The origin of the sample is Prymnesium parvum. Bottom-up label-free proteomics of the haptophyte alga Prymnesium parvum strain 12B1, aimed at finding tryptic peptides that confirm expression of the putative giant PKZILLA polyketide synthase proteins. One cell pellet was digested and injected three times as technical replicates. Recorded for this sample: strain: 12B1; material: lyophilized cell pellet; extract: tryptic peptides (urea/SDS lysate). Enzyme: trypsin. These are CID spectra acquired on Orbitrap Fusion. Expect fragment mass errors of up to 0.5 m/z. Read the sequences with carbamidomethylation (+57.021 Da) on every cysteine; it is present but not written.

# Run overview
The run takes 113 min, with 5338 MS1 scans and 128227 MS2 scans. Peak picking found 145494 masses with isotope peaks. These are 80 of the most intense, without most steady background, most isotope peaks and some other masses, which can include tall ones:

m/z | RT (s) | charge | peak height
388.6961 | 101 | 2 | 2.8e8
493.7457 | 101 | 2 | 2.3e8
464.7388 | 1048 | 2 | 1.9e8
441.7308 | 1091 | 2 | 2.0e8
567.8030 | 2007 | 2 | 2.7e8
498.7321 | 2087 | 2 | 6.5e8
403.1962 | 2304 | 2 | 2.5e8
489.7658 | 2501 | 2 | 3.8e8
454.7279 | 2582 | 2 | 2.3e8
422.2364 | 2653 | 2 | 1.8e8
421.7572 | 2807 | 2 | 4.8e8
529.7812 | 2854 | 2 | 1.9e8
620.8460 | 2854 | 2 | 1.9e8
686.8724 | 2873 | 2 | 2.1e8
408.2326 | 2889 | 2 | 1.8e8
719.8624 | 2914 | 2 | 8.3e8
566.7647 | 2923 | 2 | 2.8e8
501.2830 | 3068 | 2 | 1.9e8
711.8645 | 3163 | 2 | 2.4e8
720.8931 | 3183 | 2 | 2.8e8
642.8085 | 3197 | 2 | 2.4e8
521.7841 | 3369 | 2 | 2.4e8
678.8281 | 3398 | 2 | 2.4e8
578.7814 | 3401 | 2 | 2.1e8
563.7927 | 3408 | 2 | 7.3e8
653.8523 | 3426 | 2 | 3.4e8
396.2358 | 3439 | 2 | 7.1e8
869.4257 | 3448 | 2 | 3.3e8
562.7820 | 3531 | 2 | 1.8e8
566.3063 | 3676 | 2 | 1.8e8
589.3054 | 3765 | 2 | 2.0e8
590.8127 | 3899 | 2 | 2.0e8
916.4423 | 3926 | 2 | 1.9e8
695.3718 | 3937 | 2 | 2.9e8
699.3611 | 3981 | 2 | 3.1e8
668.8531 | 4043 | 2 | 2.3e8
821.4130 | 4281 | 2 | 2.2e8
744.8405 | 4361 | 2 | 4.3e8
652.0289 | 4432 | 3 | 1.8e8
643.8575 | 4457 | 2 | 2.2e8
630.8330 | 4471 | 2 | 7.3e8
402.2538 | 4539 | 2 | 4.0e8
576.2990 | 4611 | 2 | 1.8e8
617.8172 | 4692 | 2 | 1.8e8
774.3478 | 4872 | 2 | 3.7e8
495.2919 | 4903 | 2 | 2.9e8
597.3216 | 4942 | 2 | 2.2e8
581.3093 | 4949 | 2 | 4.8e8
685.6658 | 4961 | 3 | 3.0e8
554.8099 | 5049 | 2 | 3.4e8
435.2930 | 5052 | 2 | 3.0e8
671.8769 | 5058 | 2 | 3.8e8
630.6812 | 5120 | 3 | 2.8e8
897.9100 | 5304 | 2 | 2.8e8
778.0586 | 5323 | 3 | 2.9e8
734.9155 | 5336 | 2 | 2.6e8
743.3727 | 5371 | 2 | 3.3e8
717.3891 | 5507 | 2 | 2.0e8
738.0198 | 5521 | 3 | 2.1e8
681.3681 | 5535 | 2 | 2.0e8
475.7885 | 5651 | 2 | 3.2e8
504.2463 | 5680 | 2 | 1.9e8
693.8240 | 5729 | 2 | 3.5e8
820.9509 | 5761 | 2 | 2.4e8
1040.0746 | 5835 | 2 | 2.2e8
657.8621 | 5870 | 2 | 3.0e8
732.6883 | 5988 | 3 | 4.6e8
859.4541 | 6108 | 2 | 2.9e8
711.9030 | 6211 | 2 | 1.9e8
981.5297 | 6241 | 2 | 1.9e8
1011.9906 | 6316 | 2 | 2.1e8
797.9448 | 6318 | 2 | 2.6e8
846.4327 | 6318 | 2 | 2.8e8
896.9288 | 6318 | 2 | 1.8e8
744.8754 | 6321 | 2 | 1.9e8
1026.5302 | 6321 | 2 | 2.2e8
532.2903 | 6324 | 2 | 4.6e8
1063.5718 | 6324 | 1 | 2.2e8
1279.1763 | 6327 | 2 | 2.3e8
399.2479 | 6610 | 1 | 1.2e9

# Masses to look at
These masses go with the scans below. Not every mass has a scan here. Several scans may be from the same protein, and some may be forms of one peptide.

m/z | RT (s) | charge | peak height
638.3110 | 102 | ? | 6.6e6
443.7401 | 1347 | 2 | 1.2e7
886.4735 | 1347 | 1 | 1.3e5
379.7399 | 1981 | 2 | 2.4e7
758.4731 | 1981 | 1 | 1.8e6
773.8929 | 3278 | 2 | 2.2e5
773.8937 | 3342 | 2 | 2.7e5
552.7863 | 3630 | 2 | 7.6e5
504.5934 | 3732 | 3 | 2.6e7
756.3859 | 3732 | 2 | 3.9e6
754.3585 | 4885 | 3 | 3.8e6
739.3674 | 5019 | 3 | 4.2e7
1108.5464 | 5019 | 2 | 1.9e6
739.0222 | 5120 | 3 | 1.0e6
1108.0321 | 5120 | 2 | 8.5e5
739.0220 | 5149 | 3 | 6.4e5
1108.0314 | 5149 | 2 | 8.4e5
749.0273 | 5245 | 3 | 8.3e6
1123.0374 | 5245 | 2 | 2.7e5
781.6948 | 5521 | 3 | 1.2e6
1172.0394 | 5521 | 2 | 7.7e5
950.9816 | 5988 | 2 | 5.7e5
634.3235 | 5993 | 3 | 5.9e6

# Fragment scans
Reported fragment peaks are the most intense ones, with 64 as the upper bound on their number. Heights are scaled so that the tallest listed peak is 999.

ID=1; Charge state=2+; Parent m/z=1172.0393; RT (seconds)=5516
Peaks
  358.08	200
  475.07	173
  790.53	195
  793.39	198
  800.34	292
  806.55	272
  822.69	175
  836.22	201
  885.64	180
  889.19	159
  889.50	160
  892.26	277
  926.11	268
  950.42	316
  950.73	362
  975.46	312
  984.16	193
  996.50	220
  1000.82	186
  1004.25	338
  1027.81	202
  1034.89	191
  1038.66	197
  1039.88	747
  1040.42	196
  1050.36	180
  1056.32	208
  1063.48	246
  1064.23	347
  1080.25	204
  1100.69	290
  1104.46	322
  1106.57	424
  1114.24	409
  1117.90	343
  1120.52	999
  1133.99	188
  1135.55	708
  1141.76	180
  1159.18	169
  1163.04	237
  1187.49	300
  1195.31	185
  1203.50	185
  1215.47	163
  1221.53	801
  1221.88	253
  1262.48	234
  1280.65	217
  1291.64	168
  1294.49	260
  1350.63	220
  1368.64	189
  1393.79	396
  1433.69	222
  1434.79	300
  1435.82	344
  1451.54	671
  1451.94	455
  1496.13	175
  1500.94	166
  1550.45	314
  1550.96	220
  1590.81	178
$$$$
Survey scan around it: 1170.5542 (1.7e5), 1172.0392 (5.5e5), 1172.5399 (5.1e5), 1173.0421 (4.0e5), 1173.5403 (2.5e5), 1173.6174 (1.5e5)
Peak identities:
y5+: 475.07
b7+: 793.39
y8+: 836.22
b8+: 892.26
y9+: 950.42
b9-H2O+: 975.46
y10+: 1063.48
b10-H2O+: 1104.46
y11+: 1120.52
precursor-H2O++: 1163.04
y12-H2O+: 1203.50
y12+: 1221.53
b12-H2O+: 1262.48
b12+: 1280.65
y13+: 1350.63
b13+: 1393.79
y14-H2O+: 1433.69
y14+: 1451.54
y15+: 1550.45
b15-H2O+: 1590.81
Candidate: VGEAECFVTETGLNTM(+15.99)IGEAAK - 90%
Protein: Plasma membrane ATPase (AB1Y20_014485, A0AB34IDV0)

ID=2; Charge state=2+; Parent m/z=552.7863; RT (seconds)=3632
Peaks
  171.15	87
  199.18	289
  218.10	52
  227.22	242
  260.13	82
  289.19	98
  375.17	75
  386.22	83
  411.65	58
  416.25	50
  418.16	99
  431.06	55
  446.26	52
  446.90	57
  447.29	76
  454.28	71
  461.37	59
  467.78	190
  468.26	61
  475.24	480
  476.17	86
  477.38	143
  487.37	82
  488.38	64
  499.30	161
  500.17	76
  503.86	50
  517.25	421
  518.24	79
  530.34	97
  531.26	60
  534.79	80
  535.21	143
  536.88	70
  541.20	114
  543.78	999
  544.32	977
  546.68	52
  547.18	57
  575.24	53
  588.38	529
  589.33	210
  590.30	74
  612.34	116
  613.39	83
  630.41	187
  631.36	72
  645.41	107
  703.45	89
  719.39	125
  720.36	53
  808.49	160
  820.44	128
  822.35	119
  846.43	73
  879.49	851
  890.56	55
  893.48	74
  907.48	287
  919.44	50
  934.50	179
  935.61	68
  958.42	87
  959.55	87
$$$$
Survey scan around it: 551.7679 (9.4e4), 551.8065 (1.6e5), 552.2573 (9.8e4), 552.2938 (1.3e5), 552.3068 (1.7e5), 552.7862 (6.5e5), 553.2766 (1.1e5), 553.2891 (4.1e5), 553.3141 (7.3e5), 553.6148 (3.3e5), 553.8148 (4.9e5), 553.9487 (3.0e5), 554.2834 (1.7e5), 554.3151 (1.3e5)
Peak identities:
b2+: 171.15
y2+: 218.10
y3+: 289.19
b4+: 386.22
y4+: 418.16
y9++: 467.78
y5+: 475.24
y5+ M+1: 476.17
b5-H2O+: 499.30
b5+: 517.25
b5+ M+1: 518.24
precursor-H2O++: 543.78
y6+: 588.38
y6+ M+1: 589.33
b6-H2O+: 612.34
b6+: 630.41
b6+ M+1: 631.36
y7+: 719.39
y7+ M+1: 720.36
y8+: 820.44
y9+: 934.50
y9+ M+1: 935.61
b10+: 958.42
Candidate: GLNTMIGEAAK - 99%
Protein: Plasma membrane ATPase (AB1Y20_014485, A0AB34IDV0)

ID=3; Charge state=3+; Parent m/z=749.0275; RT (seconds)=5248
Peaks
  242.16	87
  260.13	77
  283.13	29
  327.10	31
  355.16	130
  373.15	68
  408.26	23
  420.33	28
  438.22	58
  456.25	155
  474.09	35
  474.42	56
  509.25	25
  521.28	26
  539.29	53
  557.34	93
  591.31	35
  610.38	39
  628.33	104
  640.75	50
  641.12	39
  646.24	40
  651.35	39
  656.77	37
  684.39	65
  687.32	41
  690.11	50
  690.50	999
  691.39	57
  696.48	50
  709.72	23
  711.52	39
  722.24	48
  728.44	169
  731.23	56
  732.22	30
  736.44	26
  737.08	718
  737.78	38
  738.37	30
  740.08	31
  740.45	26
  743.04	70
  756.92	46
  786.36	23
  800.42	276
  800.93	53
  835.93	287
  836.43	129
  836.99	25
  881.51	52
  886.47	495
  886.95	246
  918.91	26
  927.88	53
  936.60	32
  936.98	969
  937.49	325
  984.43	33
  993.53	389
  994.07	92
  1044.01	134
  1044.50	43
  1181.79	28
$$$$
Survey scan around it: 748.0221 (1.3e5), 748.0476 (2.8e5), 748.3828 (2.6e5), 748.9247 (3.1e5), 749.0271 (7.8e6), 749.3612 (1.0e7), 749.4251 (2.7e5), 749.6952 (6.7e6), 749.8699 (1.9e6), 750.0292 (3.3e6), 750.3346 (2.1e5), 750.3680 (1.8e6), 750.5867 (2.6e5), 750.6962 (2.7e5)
Peak identities:
b3-H2O+: 242.16
b3+: 260.13
b4-H2O+: 355.16
b4+: 373.15
y3+: 408.26
b5-H2O+: 456.25
y4+: 509.25
b6-H2O+: 557.34
b7-H2O+: 628.33
y11++: 641.12
b7+: 646.24
y6+: 651.35
y19-H2O+++: 690.50
y13++: 756.92
y14++: 800.42
y15++: 835.93
y8+: 881.51
y16++: 886.47
y17++: 936.98
y18++: 993.53
y19++: 1044.01
Candidate: TGTLTTASMTVYHETAATFNK - 99%
Protein: Plasma membrane ATPase (AB1Y20_014485, A0AB34IDV0)

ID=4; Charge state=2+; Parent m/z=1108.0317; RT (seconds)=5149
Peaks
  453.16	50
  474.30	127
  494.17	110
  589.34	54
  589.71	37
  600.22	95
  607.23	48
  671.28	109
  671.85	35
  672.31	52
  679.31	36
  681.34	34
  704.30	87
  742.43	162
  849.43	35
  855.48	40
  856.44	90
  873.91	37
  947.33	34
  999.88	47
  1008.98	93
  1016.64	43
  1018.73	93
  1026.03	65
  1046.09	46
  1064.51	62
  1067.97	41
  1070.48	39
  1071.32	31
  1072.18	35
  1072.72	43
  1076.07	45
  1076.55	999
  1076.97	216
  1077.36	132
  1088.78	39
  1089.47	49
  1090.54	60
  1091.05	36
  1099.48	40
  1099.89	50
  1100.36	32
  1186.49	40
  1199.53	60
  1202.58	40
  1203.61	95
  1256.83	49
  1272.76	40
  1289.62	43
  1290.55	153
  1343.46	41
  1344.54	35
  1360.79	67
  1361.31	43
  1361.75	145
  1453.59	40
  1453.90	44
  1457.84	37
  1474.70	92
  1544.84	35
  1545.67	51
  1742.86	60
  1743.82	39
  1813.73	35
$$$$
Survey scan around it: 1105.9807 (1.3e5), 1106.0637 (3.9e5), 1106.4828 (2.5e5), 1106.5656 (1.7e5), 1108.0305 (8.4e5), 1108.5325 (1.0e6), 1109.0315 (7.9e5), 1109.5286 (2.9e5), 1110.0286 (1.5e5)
Peak identities:
b4+: 453.16
y4+: 474.30
y5+: 589.34
b5+: 600.22
b6+: 671.28
y6+: 704.30
b7+: 742.43
b8+: 855.48
y10-H2O+: 1070.48
y10-H2O+ M+1: 1071.32
y11+: 1202.58
y12-NH3+: 1272.76
y12+: 1289.62
y13+: 1360.79
y15+: 1544.84
Candidate: (-17.03)-QVLEM(+15.99)AALASNAANKDDAIDR - 99%
Protein: Plasma membrane ATPase (AB1Y20_014485, A0AB34IDV0)

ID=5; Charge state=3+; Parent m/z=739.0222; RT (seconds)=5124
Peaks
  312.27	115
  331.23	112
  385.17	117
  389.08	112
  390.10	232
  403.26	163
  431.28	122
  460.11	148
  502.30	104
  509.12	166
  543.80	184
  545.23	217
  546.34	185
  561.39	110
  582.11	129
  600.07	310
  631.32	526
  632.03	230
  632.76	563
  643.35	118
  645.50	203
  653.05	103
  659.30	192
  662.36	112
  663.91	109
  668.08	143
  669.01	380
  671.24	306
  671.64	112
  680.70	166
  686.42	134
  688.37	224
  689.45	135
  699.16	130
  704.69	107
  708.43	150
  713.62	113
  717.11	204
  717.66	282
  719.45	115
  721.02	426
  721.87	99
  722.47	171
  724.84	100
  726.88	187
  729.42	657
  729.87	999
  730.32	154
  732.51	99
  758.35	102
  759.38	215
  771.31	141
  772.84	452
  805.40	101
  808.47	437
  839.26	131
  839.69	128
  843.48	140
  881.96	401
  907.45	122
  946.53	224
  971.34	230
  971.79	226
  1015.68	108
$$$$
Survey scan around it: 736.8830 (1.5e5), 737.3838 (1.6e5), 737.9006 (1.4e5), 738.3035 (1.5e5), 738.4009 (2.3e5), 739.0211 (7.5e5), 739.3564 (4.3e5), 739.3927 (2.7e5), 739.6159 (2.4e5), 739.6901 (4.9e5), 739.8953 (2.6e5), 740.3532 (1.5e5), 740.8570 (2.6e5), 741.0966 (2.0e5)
Peak identities:
y3-H2O+: 385.17
y3+: 403.26
b12++ or b5+: 600.07
y18+++: 631.32
y12++: 645.50
y19+++: 669.01
b6+: 671.24
y13++: 680.70
y15++: 772.84
y16++: 808.47
y17++: 881.96
y8+ or y18++: 946.53
Candidate: (-17.03)-QVLEM(+15.99)AALASNAANKDDAIDR - 99%
Protein: Plasma membrane ATPase (AB1Y20_014485, A0AB34IDV0)

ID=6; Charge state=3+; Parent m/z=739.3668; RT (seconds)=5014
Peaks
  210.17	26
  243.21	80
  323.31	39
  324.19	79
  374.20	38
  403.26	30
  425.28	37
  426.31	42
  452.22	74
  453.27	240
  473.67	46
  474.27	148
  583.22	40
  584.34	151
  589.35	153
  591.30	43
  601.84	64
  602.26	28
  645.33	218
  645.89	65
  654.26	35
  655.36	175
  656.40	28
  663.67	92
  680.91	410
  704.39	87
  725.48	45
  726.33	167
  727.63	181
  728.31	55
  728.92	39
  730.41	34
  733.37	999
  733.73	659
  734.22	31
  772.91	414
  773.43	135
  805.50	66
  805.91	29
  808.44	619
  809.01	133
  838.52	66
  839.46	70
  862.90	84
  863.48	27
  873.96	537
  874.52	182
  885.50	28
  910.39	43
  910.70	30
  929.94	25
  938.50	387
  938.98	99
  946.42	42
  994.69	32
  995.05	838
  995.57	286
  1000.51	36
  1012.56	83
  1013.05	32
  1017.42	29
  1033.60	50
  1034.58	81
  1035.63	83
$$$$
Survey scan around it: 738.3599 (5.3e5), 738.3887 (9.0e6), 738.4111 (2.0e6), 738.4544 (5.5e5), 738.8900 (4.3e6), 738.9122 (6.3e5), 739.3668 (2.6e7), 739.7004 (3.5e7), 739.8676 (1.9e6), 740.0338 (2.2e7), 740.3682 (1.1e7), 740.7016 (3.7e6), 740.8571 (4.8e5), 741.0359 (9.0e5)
Against scan 4, the neutral mass is about 1.03 Da heavier. Shared peaks include scan 4's y4+, y5+ and y6+.
Peak identities:
b2-H2O+: 210.17
b3-H2O+: 323.31
b3-NH3+: 324.19
y3+: 403.26
b4-H2O+: 452.22
b4-NH3+: 453.27
y4+: 474.27
b5-NH3+: 584.34
y5+: 589.35
y11++: 601.84
y12++: 645.33
b6-NH3+: 655.36
b6-NH3+ M+1: 656.40
y13++: 680.91
y6+: 704.39
b7-H2O+: 725.48
b7-NH3+: 726.33
precursor-H2O+++: 733.37
y15++: 772.91
y16++: 808.44
b8-H2O+: 838.52
b8-NH3+: 839.46
b17-H2O++: 862.90
y17++: 873.96
y18++: 938.50
y8+: 946.42
y19++: 995.05
y9-NH3+: 1000.51
b20-H2O++: 1012.56
y9+: 1017.42
y20-H2O++: 1035.63
Candidate: QVLEMAALASNAANKDDAIDR - 99%
Protein: Plasma membrane ATPase (AB1Y20_014485, A0AB34IDV0)

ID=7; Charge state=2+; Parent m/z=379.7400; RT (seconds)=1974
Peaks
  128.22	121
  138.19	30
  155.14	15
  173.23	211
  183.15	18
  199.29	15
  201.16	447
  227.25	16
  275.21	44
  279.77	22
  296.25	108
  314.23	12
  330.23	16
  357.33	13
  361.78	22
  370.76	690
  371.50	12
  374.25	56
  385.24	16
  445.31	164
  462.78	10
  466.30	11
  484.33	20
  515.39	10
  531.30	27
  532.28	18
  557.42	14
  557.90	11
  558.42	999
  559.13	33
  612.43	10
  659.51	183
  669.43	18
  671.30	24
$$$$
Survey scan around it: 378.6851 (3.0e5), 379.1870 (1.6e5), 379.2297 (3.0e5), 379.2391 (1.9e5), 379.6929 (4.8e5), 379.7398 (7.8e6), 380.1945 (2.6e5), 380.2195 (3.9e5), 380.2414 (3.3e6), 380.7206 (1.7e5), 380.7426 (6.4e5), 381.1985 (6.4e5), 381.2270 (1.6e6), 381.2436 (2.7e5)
Peak identities:
a2+: 173.23
b2+: 201.16
y3+: 275.21
y6++: 279.77
b3-H2O+: 296.25
precursor-H2O++: 370.76
y4+: 374.25
y5+: 445.31
b5+: 484.33
y6+: 558.42
b7+: 612.43
y7+: 659.51
Candidate: VTLAVGAK - 99%
Protein: Plasma membrane ATPase (AB1Y20_014485, A0AB34IDV0)

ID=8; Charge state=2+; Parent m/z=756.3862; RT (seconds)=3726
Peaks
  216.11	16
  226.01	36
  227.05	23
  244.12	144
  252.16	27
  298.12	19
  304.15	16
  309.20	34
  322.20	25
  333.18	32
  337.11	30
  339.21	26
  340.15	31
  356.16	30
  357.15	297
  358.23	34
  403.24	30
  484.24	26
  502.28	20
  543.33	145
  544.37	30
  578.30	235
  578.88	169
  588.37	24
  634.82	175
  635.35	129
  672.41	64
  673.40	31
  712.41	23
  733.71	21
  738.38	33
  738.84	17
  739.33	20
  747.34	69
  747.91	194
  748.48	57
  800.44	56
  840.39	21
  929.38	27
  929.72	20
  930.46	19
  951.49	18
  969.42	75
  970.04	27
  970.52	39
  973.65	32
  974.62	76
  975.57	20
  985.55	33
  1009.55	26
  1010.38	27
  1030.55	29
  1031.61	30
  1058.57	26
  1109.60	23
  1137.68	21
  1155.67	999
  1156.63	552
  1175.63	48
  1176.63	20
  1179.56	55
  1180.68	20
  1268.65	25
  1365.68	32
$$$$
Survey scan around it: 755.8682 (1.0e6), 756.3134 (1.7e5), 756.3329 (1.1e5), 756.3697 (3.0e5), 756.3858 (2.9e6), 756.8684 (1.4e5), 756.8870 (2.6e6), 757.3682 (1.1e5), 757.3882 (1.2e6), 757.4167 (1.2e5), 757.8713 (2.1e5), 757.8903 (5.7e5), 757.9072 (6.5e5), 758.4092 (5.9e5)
Peak identities:
a2+: 216.11
b2-H2O+: 226.01
b2+: 244.12
y2+: 333.18
b3-H2O+: 339.21
b3-NH3+: 340.15
b3+: 357.15
b3+ M+1: 358.23
y4+: 543.33
y4+ M+1: 544.37
y9++: 578.30
y10++: 634.82
y5+: 672.41
y5+ M+1: 673.40
b6+: 712.41
precursor-H2O++: 747.34
y6+: 800.44
b7+: 840.39
b8-H2O+: 951.49
b8+: 969.42
y8+: 1058.57
y9-H2O+: 1137.68
y9+: 1155.67
y9+ M+1: 1156.63
b10+: 1179.56
b10+ M+1: 1180.68
y10+: 1268.65
b11+: 1365.68
Candidate: NEIPEEKEPLWK - 99%
Protein: Plasma membrane ATPase (AB1Y20_014485, A0AB34IDV0)

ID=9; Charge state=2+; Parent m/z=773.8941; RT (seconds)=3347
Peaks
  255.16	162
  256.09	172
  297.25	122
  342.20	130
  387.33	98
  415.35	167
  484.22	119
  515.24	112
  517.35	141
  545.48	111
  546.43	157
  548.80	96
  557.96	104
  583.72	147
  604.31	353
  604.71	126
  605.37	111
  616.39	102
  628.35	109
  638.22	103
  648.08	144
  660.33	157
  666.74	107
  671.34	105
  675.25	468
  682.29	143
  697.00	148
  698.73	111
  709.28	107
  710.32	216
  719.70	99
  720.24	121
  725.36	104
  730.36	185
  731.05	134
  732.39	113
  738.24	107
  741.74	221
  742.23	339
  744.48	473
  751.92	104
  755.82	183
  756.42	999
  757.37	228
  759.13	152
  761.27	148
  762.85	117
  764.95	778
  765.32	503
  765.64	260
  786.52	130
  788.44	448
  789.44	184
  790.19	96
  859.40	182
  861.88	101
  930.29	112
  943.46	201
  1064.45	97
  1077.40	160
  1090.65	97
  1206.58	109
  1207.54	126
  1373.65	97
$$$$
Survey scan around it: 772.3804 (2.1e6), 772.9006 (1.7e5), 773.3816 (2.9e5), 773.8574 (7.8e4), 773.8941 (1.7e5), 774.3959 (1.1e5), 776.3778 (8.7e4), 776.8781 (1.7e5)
Peak identities:
y5+: 517.35
y6+: 604.31
a6+ or y13++: 660.33
b6-NH3+: 671.34
y7+: 675.25
b7-NH3+: 742.23
b7+: 759.13
precursor-H2O++: 764.95
y8+: 788.44
y8+ M+1: 789.44
y9+: 859.40
y10+: 930.29
b9+: 943.46
y11+: 1077.40
y12+: 1206.58
Candidate: QVLEM(+15.99)AALASNAANK - 99%
Protein: Plasma membrane ATPase (AB1Y20_014485, A0AB34IDV0)

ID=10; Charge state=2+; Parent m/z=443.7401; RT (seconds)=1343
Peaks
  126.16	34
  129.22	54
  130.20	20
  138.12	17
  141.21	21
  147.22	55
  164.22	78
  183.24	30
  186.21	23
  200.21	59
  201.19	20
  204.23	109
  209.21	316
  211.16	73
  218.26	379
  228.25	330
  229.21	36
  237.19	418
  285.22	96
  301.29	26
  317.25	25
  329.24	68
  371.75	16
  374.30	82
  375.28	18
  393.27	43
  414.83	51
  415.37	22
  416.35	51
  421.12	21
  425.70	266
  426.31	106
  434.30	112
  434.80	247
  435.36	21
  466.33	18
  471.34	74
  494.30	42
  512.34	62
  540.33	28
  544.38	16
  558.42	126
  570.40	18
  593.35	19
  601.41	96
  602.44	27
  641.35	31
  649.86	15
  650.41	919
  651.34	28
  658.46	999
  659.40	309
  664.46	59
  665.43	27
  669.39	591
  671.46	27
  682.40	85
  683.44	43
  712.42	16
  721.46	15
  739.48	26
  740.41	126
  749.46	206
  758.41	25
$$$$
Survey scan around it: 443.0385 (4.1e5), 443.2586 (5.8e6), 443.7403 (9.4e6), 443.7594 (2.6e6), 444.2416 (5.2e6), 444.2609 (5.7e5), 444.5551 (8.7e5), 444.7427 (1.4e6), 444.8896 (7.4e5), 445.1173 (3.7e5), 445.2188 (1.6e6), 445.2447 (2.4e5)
Peak identities:
y1-H2O+: 129.22
y1+: 147.22
y2-H2O+: 200.21
a2+: 209.21
y2+: 218.26
b2+: 237.19
y3-H2O+: 329.24
b4+: 393.27
precursor-H2O++: 434.80
y4+: 494.30
a5+: 512.34
b5+: 540.33
a6+: 641.35
y6+: 650.41
b6+: 669.39
b7+: 740.41
y7+: 749.46
Candidate: HVGVFEAK - 99%
Protein: Plasma membrane ATPase (AB1Y20_014485, A0AB34IDV0)

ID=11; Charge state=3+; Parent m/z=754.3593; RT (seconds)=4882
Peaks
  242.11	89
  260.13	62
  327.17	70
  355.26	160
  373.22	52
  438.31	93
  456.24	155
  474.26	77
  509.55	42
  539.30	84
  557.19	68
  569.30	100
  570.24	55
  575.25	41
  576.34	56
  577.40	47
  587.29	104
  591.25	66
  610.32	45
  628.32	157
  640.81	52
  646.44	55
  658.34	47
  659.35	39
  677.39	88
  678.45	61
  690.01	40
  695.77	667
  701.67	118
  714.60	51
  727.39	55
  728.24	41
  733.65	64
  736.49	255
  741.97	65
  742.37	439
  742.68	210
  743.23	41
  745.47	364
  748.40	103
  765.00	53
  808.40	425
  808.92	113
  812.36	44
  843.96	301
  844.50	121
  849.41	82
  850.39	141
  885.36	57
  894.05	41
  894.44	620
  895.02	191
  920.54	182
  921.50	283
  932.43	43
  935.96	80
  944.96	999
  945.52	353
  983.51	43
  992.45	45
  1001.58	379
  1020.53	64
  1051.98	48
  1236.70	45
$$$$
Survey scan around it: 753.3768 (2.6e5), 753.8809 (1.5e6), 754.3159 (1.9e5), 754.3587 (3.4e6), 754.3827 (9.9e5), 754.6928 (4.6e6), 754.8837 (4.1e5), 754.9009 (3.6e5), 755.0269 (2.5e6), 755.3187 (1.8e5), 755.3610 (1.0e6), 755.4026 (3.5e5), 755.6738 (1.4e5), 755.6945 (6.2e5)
Relative to scan 3, this peptide measures about 16.00 Da heavier. The peaks in common include that scan's b3+, b4+, b7+ and y11++. Moved by the same mass, divided by the ion's charge: that scan's y13++ to 765.00, y14++ to 808.40, y15++ to 843.96, y16++ to 894.44, y17++ to 944.96.
Peak identities:
b3-H2O+: 242.11
b3+: 260.13
b4-H2O+: 355.26
b4+: 373.22
b5-H2O+: 456.24
b5+: 474.26
y14+++: 539.30
b6+: 575.25
y10++: 591.25
b7-H2O+: 628.32
y11++: 640.81
b7+: 646.44
y19+++: 701.67
precursor-H2O+++: 748.40
y13++: 765.00
y14++: 808.40
y15++: 843.96
y16++: 894.44
y17-H2O++: 935.96
y17++: 944.96
y19++: 1051.98
Candidate: TGTLTTASM(+15.99)TVYHETAATFNK - 99%
Protein: Plasma membrane ATPase (AB1Y20_014485, A0AB34IDV0)

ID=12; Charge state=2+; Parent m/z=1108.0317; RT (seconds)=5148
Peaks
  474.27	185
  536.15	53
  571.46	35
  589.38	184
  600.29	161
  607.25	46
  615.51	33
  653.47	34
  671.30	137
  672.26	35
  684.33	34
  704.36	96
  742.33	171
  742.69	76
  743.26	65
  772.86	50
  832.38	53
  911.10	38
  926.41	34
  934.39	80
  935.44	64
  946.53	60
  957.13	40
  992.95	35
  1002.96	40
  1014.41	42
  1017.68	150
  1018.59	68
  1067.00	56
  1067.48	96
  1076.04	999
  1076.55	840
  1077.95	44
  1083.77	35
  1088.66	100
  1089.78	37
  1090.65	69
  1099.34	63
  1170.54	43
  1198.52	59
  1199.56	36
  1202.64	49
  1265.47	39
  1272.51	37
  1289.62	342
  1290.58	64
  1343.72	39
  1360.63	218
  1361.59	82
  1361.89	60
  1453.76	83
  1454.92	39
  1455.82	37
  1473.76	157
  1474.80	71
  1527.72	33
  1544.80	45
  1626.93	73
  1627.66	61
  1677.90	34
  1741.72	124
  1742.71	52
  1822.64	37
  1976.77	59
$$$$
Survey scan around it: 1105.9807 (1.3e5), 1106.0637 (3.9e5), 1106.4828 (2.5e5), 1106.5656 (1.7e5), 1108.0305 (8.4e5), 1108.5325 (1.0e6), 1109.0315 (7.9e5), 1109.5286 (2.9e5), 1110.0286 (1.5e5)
The same precursor as scan 4 and at about the same time. The peaks in common include scan 4's b7+, y4+, y5+, y6+, y11+, y12+, y13+ and y15+.
Peak identities:
y4+: 474.27
y5+: 589.38
b5+: 600.29
b6-H2O+: 653.47
b6+: 671.30
b6+ M+1: 672.26
y6+: 704.36
b7+: 742.33
y15++: 772.86
y7+: 832.38
b9+: 926.41
y8+: 946.53
y19++: 1002.96
y9+: 1017.68
y9+ M+1: 1018.59
y10+: 1088.66
y10+ M+1: 1089.78
a12+: 1170.54
b12+: 1198.52
b12+ M+1: 1199.56
y11+: 1202.64
y12-NH3+: 1272.51
y12+: 1289.62
y12+ M+1: 1290.58
y13-NH3+: 1343.72
y13+: 1360.63
y13+ M+1: 1361.59
y14+: 1473.76
y14+ M+1: 1474.80
y15-NH3+: 1527.72
y15+: 1544.80
b16+: 1626.93
b17+: 1741.72
b17+ M+1: 1742.71
Candidate: (-17.03)-QVLEM(+15.99)AALASNAANKDDAIDR - 99%
Protein: Plasma membrane ATPase (AB1Y20_014485, A0AB34IDV0)

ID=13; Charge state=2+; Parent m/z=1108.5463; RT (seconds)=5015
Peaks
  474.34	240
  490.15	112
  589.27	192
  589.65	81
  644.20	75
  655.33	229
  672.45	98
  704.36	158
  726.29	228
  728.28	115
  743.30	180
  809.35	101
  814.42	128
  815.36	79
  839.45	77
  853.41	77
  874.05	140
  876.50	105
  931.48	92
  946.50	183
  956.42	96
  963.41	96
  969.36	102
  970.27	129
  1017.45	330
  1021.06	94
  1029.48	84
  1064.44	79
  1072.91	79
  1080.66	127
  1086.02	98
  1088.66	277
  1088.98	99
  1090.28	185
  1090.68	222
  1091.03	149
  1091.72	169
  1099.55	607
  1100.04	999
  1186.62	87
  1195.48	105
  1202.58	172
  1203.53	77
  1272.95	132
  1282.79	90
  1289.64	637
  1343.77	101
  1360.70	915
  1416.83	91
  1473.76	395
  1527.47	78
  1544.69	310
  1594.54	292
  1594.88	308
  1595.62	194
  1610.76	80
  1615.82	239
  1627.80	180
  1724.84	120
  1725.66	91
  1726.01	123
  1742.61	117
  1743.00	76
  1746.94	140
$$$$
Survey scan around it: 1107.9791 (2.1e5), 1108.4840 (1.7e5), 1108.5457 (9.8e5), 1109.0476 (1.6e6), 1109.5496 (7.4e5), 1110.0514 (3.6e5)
The same neutral mass as scan 6, in a different charge state and at about the same time. Recurring here: that scan's y4+, y5+, y6+, y8+, y9+ and y17++.
Peak identities:
y4+: 474.34
y5+: 589.27
b6-NH3+: 655.33
b6+: 672.45
y6+: 704.36
b7-NH3+: 726.29
b7+: 743.30
y7-H2O+ or b16++: 814.42
b8-NH3+: 839.45
y17++: 874.05
y8+: 946.50
y9+: 1017.45
y10+: 1088.66
precursor-H2O++: 1100.04
y11+: 1202.58
y11+ M+1: 1203.53
y12+: 1289.64
y13+: 1360.70
y14+: 1473.76
y15+: 1544.69
b16-NH3+: 1610.76
y16+: 1615.82
b16+: 1627.80
b17-H2O+: 1724.84
b17-H2O+ M+1: 1725.66
b17+: 1743.00
y17+: 1746.94
Candidate: QVLEMAALASNAANKDDAIDR - 99%
Protein: Plasma membrane ATPase (AB1Y20_014485, A0AB34IDV0)

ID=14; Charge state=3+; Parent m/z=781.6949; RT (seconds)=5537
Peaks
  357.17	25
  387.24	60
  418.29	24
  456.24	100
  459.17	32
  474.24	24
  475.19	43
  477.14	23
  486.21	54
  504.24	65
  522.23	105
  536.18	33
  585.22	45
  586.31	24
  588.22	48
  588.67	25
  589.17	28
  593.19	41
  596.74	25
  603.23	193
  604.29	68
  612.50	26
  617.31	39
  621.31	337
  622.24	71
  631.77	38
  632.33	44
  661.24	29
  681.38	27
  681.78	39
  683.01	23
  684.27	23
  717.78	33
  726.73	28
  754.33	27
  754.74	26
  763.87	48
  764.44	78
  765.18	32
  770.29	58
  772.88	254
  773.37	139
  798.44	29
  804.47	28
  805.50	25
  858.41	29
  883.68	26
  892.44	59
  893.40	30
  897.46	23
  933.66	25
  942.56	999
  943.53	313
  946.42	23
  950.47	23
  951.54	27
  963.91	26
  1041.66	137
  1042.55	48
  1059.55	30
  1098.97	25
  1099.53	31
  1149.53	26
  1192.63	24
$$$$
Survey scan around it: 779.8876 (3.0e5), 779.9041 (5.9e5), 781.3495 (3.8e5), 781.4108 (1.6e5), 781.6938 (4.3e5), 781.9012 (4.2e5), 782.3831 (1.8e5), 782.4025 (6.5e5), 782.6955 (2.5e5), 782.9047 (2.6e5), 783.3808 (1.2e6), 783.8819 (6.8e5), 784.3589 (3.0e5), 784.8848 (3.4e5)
Same neutral mass as scan 1, at another charge and at about the same time. The peaks in common include scan 1's b8+, y5+ and y9+.
Peak identities:
b4+: 357.17
y4+: 418.29
y5+: 475.19
b5+: 486.21
y6+: 588.22
b11-H2O++: 603.23
b8+: 892.44
b8+ M+1: 893.40
y9+: 950.47
Candidate: VGEAECFVTETGLNTM(+15.99)IGEAAK - 90%
Protein: Plasma membrane ATPase (AB1Y20_014485, A0AB34IDV0)

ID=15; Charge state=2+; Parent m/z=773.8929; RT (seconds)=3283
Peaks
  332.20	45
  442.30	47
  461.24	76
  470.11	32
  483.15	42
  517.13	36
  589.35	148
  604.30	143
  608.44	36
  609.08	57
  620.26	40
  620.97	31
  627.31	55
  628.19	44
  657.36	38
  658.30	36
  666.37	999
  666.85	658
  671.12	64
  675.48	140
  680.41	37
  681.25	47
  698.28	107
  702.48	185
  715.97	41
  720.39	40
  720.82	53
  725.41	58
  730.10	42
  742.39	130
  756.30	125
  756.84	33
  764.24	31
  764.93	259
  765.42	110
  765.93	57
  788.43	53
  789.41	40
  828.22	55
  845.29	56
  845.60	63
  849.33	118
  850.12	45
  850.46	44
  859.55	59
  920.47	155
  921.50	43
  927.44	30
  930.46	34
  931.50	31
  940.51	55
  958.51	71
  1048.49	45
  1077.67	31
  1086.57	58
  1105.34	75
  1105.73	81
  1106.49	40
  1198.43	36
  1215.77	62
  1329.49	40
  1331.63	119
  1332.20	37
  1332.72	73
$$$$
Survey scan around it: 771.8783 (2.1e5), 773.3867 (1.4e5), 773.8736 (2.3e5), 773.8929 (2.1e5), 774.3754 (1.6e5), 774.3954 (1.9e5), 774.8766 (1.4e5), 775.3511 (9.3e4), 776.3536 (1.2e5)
Same precursor as scan 9. Recurring here: that scan's y6+, y7+, y8+, y9+, y10+ and y11+.
Peak identities:
y3+: 332.20
a4+: 442.30
a5+: 589.35
y6+: 604.30
y7-H2O+: 657.36
y7+: 675.48
b7-NH3+: 742.39
precursor-H2O++: 764.93
y8+: 788.43
y9+: 859.55
y10+: 930.46
y11+: 1077.67
b12+: 1215.77
Candidate: QVLEM(+15.99)AALASNAANK - 99%
Protein: Plasma membrane ATPase (AB1Y20_014485, A0AB34IDV0)

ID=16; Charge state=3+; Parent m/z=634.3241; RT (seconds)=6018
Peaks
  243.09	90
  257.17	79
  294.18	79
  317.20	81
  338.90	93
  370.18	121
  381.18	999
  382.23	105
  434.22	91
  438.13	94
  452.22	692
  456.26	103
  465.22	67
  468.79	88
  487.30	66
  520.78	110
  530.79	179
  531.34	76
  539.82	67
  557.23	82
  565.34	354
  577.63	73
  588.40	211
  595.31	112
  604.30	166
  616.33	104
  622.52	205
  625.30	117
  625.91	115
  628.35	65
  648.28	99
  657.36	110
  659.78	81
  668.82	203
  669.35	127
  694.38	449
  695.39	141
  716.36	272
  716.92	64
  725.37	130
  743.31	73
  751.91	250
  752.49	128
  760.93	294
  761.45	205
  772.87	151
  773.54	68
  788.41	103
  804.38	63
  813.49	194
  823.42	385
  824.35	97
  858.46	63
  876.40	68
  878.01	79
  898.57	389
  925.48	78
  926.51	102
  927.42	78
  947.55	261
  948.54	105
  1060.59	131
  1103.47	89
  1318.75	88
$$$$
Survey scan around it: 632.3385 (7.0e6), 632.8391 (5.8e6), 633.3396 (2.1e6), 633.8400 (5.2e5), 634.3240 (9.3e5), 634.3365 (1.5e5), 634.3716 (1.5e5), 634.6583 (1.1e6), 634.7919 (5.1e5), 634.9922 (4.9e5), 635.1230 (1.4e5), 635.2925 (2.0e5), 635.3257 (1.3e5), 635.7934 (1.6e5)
Peak identities:
y2+: 294.18
y3+: 381.18
y3+ M+1: 382.23
y4-H2O+: 434.22
y4+: 452.22
b5+: 456.26
y8++: 468.79
b11-H2O++: 530.79
b11++: 539.82
y5+: 565.34
b12-H2O++: 595.31
b12++: 604.30
precursor-H2O+++: 628.35
b13++: 668.82
y6+: 694.38
y6+ M+1: 695.39
b14-H2O++: 716.36
b14++: 725.37
b15-H2O++: 751.91
b15++: 760.93
y14++: 772.87
b16++: 804.38
y7+: 823.42
y7+ M+1: 824.35
b9-H2O+: 876.40
b10-H2O+: 947.55
b10-H2O+ M+1: 948.54
b11-H2O+: 1060.59
Candidate: EGGIVSHLTALEEIASM(+15.99)K - 99%
Protein: Plasma membrane ATPase (AB1Y20_014485, A0AB34IDV0)

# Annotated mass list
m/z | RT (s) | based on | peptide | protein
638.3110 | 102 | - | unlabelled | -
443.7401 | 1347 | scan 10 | HVGVFEAK | Plasma membrane ATPase (A0AB34IDV0)
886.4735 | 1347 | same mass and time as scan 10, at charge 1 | HVGVFEAK | Plasma membrane ATPase (A0AB34IDV0)
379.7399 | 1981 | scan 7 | VTLAVGAK | Plasma membrane ATPase (A0AB34IDV0)
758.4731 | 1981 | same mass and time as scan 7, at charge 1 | VTLAVGAK | Plasma membrane ATPase (A0AB34IDV0)
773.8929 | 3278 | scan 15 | QVLEM(+15.99)AALASNAANK | Plasma membrane ATPase (A0AB34IDV0)
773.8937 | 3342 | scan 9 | QVLEM(+15.99)AALASNAANK | Plasma membrane ATPase (A0AB34IDV0)
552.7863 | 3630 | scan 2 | GLNTMIGEAAK | Plasma membrane ATPase (A0AB34IDV0)
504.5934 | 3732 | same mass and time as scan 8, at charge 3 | NEIPEEKEPLWK | Plasma membrane ATPase (A0AB34IDV0)
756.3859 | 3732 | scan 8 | NEIPEEKEPLWK | Plasma membrane ATPase (A0AB34IDV0)
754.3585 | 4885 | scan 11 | TGTLTTASM(+15.99)TVYHETAATFNK | Plasma membrane ATPase (A0AB34IDV0)
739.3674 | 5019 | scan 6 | QVLEMAALASNAANKDDAIDR | Plasma membrane ATPase (A0AB34IDV0)
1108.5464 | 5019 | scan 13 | QVLEMAALASNAANKDDAIDR | Plasma membrane ATPase (A0AB34IDV0)
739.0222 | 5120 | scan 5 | (-17.03)-QVLEM(+15.99)AALASNAANKDDAIDR | Plasma membrane ATPase (A0AB34IDV0)
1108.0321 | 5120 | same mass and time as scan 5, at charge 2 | (-17.03)-QVLEM(+15.99)AALASNAANKDDAIDR | Plasma membrane ATPase (A0AB34IDV0)
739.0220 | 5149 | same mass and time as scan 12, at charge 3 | (-17.03)-QVLEM(+15.99)AALASNAANKDDAIDR | Plasma membrane ATPase (A0AB34IDV0)
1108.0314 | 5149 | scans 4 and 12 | (-17.03)-QVLEM(+15.99)AALASNAANKDDAIDR | Plasma membrane ATPase (A0AB34IDV0)
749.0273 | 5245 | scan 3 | TGTLTTASMTVYHETAATFNK | Plasma membrane ATPase (A0AB34IDV0)
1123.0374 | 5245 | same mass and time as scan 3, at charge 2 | TGTLTTASMTVYHETAATFNK | Plasma membrane ATPase (A0AB34IDV0)
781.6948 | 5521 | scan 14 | VGEAECFVTETGLNTM(+15.99)IGEAAK | Plasma membrane ATPase (A0AB34IDV0)
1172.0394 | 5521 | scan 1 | VGEAECFVTETGLNTM(+15.99)IGEAAK | Plasma membrane ATPase (A0AB34IDV0)
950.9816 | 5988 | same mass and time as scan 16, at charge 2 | EGGIVSHLTALEEIASM(+15.99)K | Plasma membrane ATPase (A0AB34IDV0)
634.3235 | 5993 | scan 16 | EGGIVSHLTALEEIASM(+15.99)K | Plasma membrane ATPase (A0AB34IDV0)

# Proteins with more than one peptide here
- Scans 1, 2, 3, 4, 5, 6, 7, 8, 9, 10, 11, 12, 13, 14, 15 and 16: 9 peptides of Plasma membrane ATPase (AB1Y20_014485, A0AB34IDV0). These scans cover residues 34-45, 192-213, 222-229, 285-292, 297-314, 321-341 and 346-366 of its 885 residues.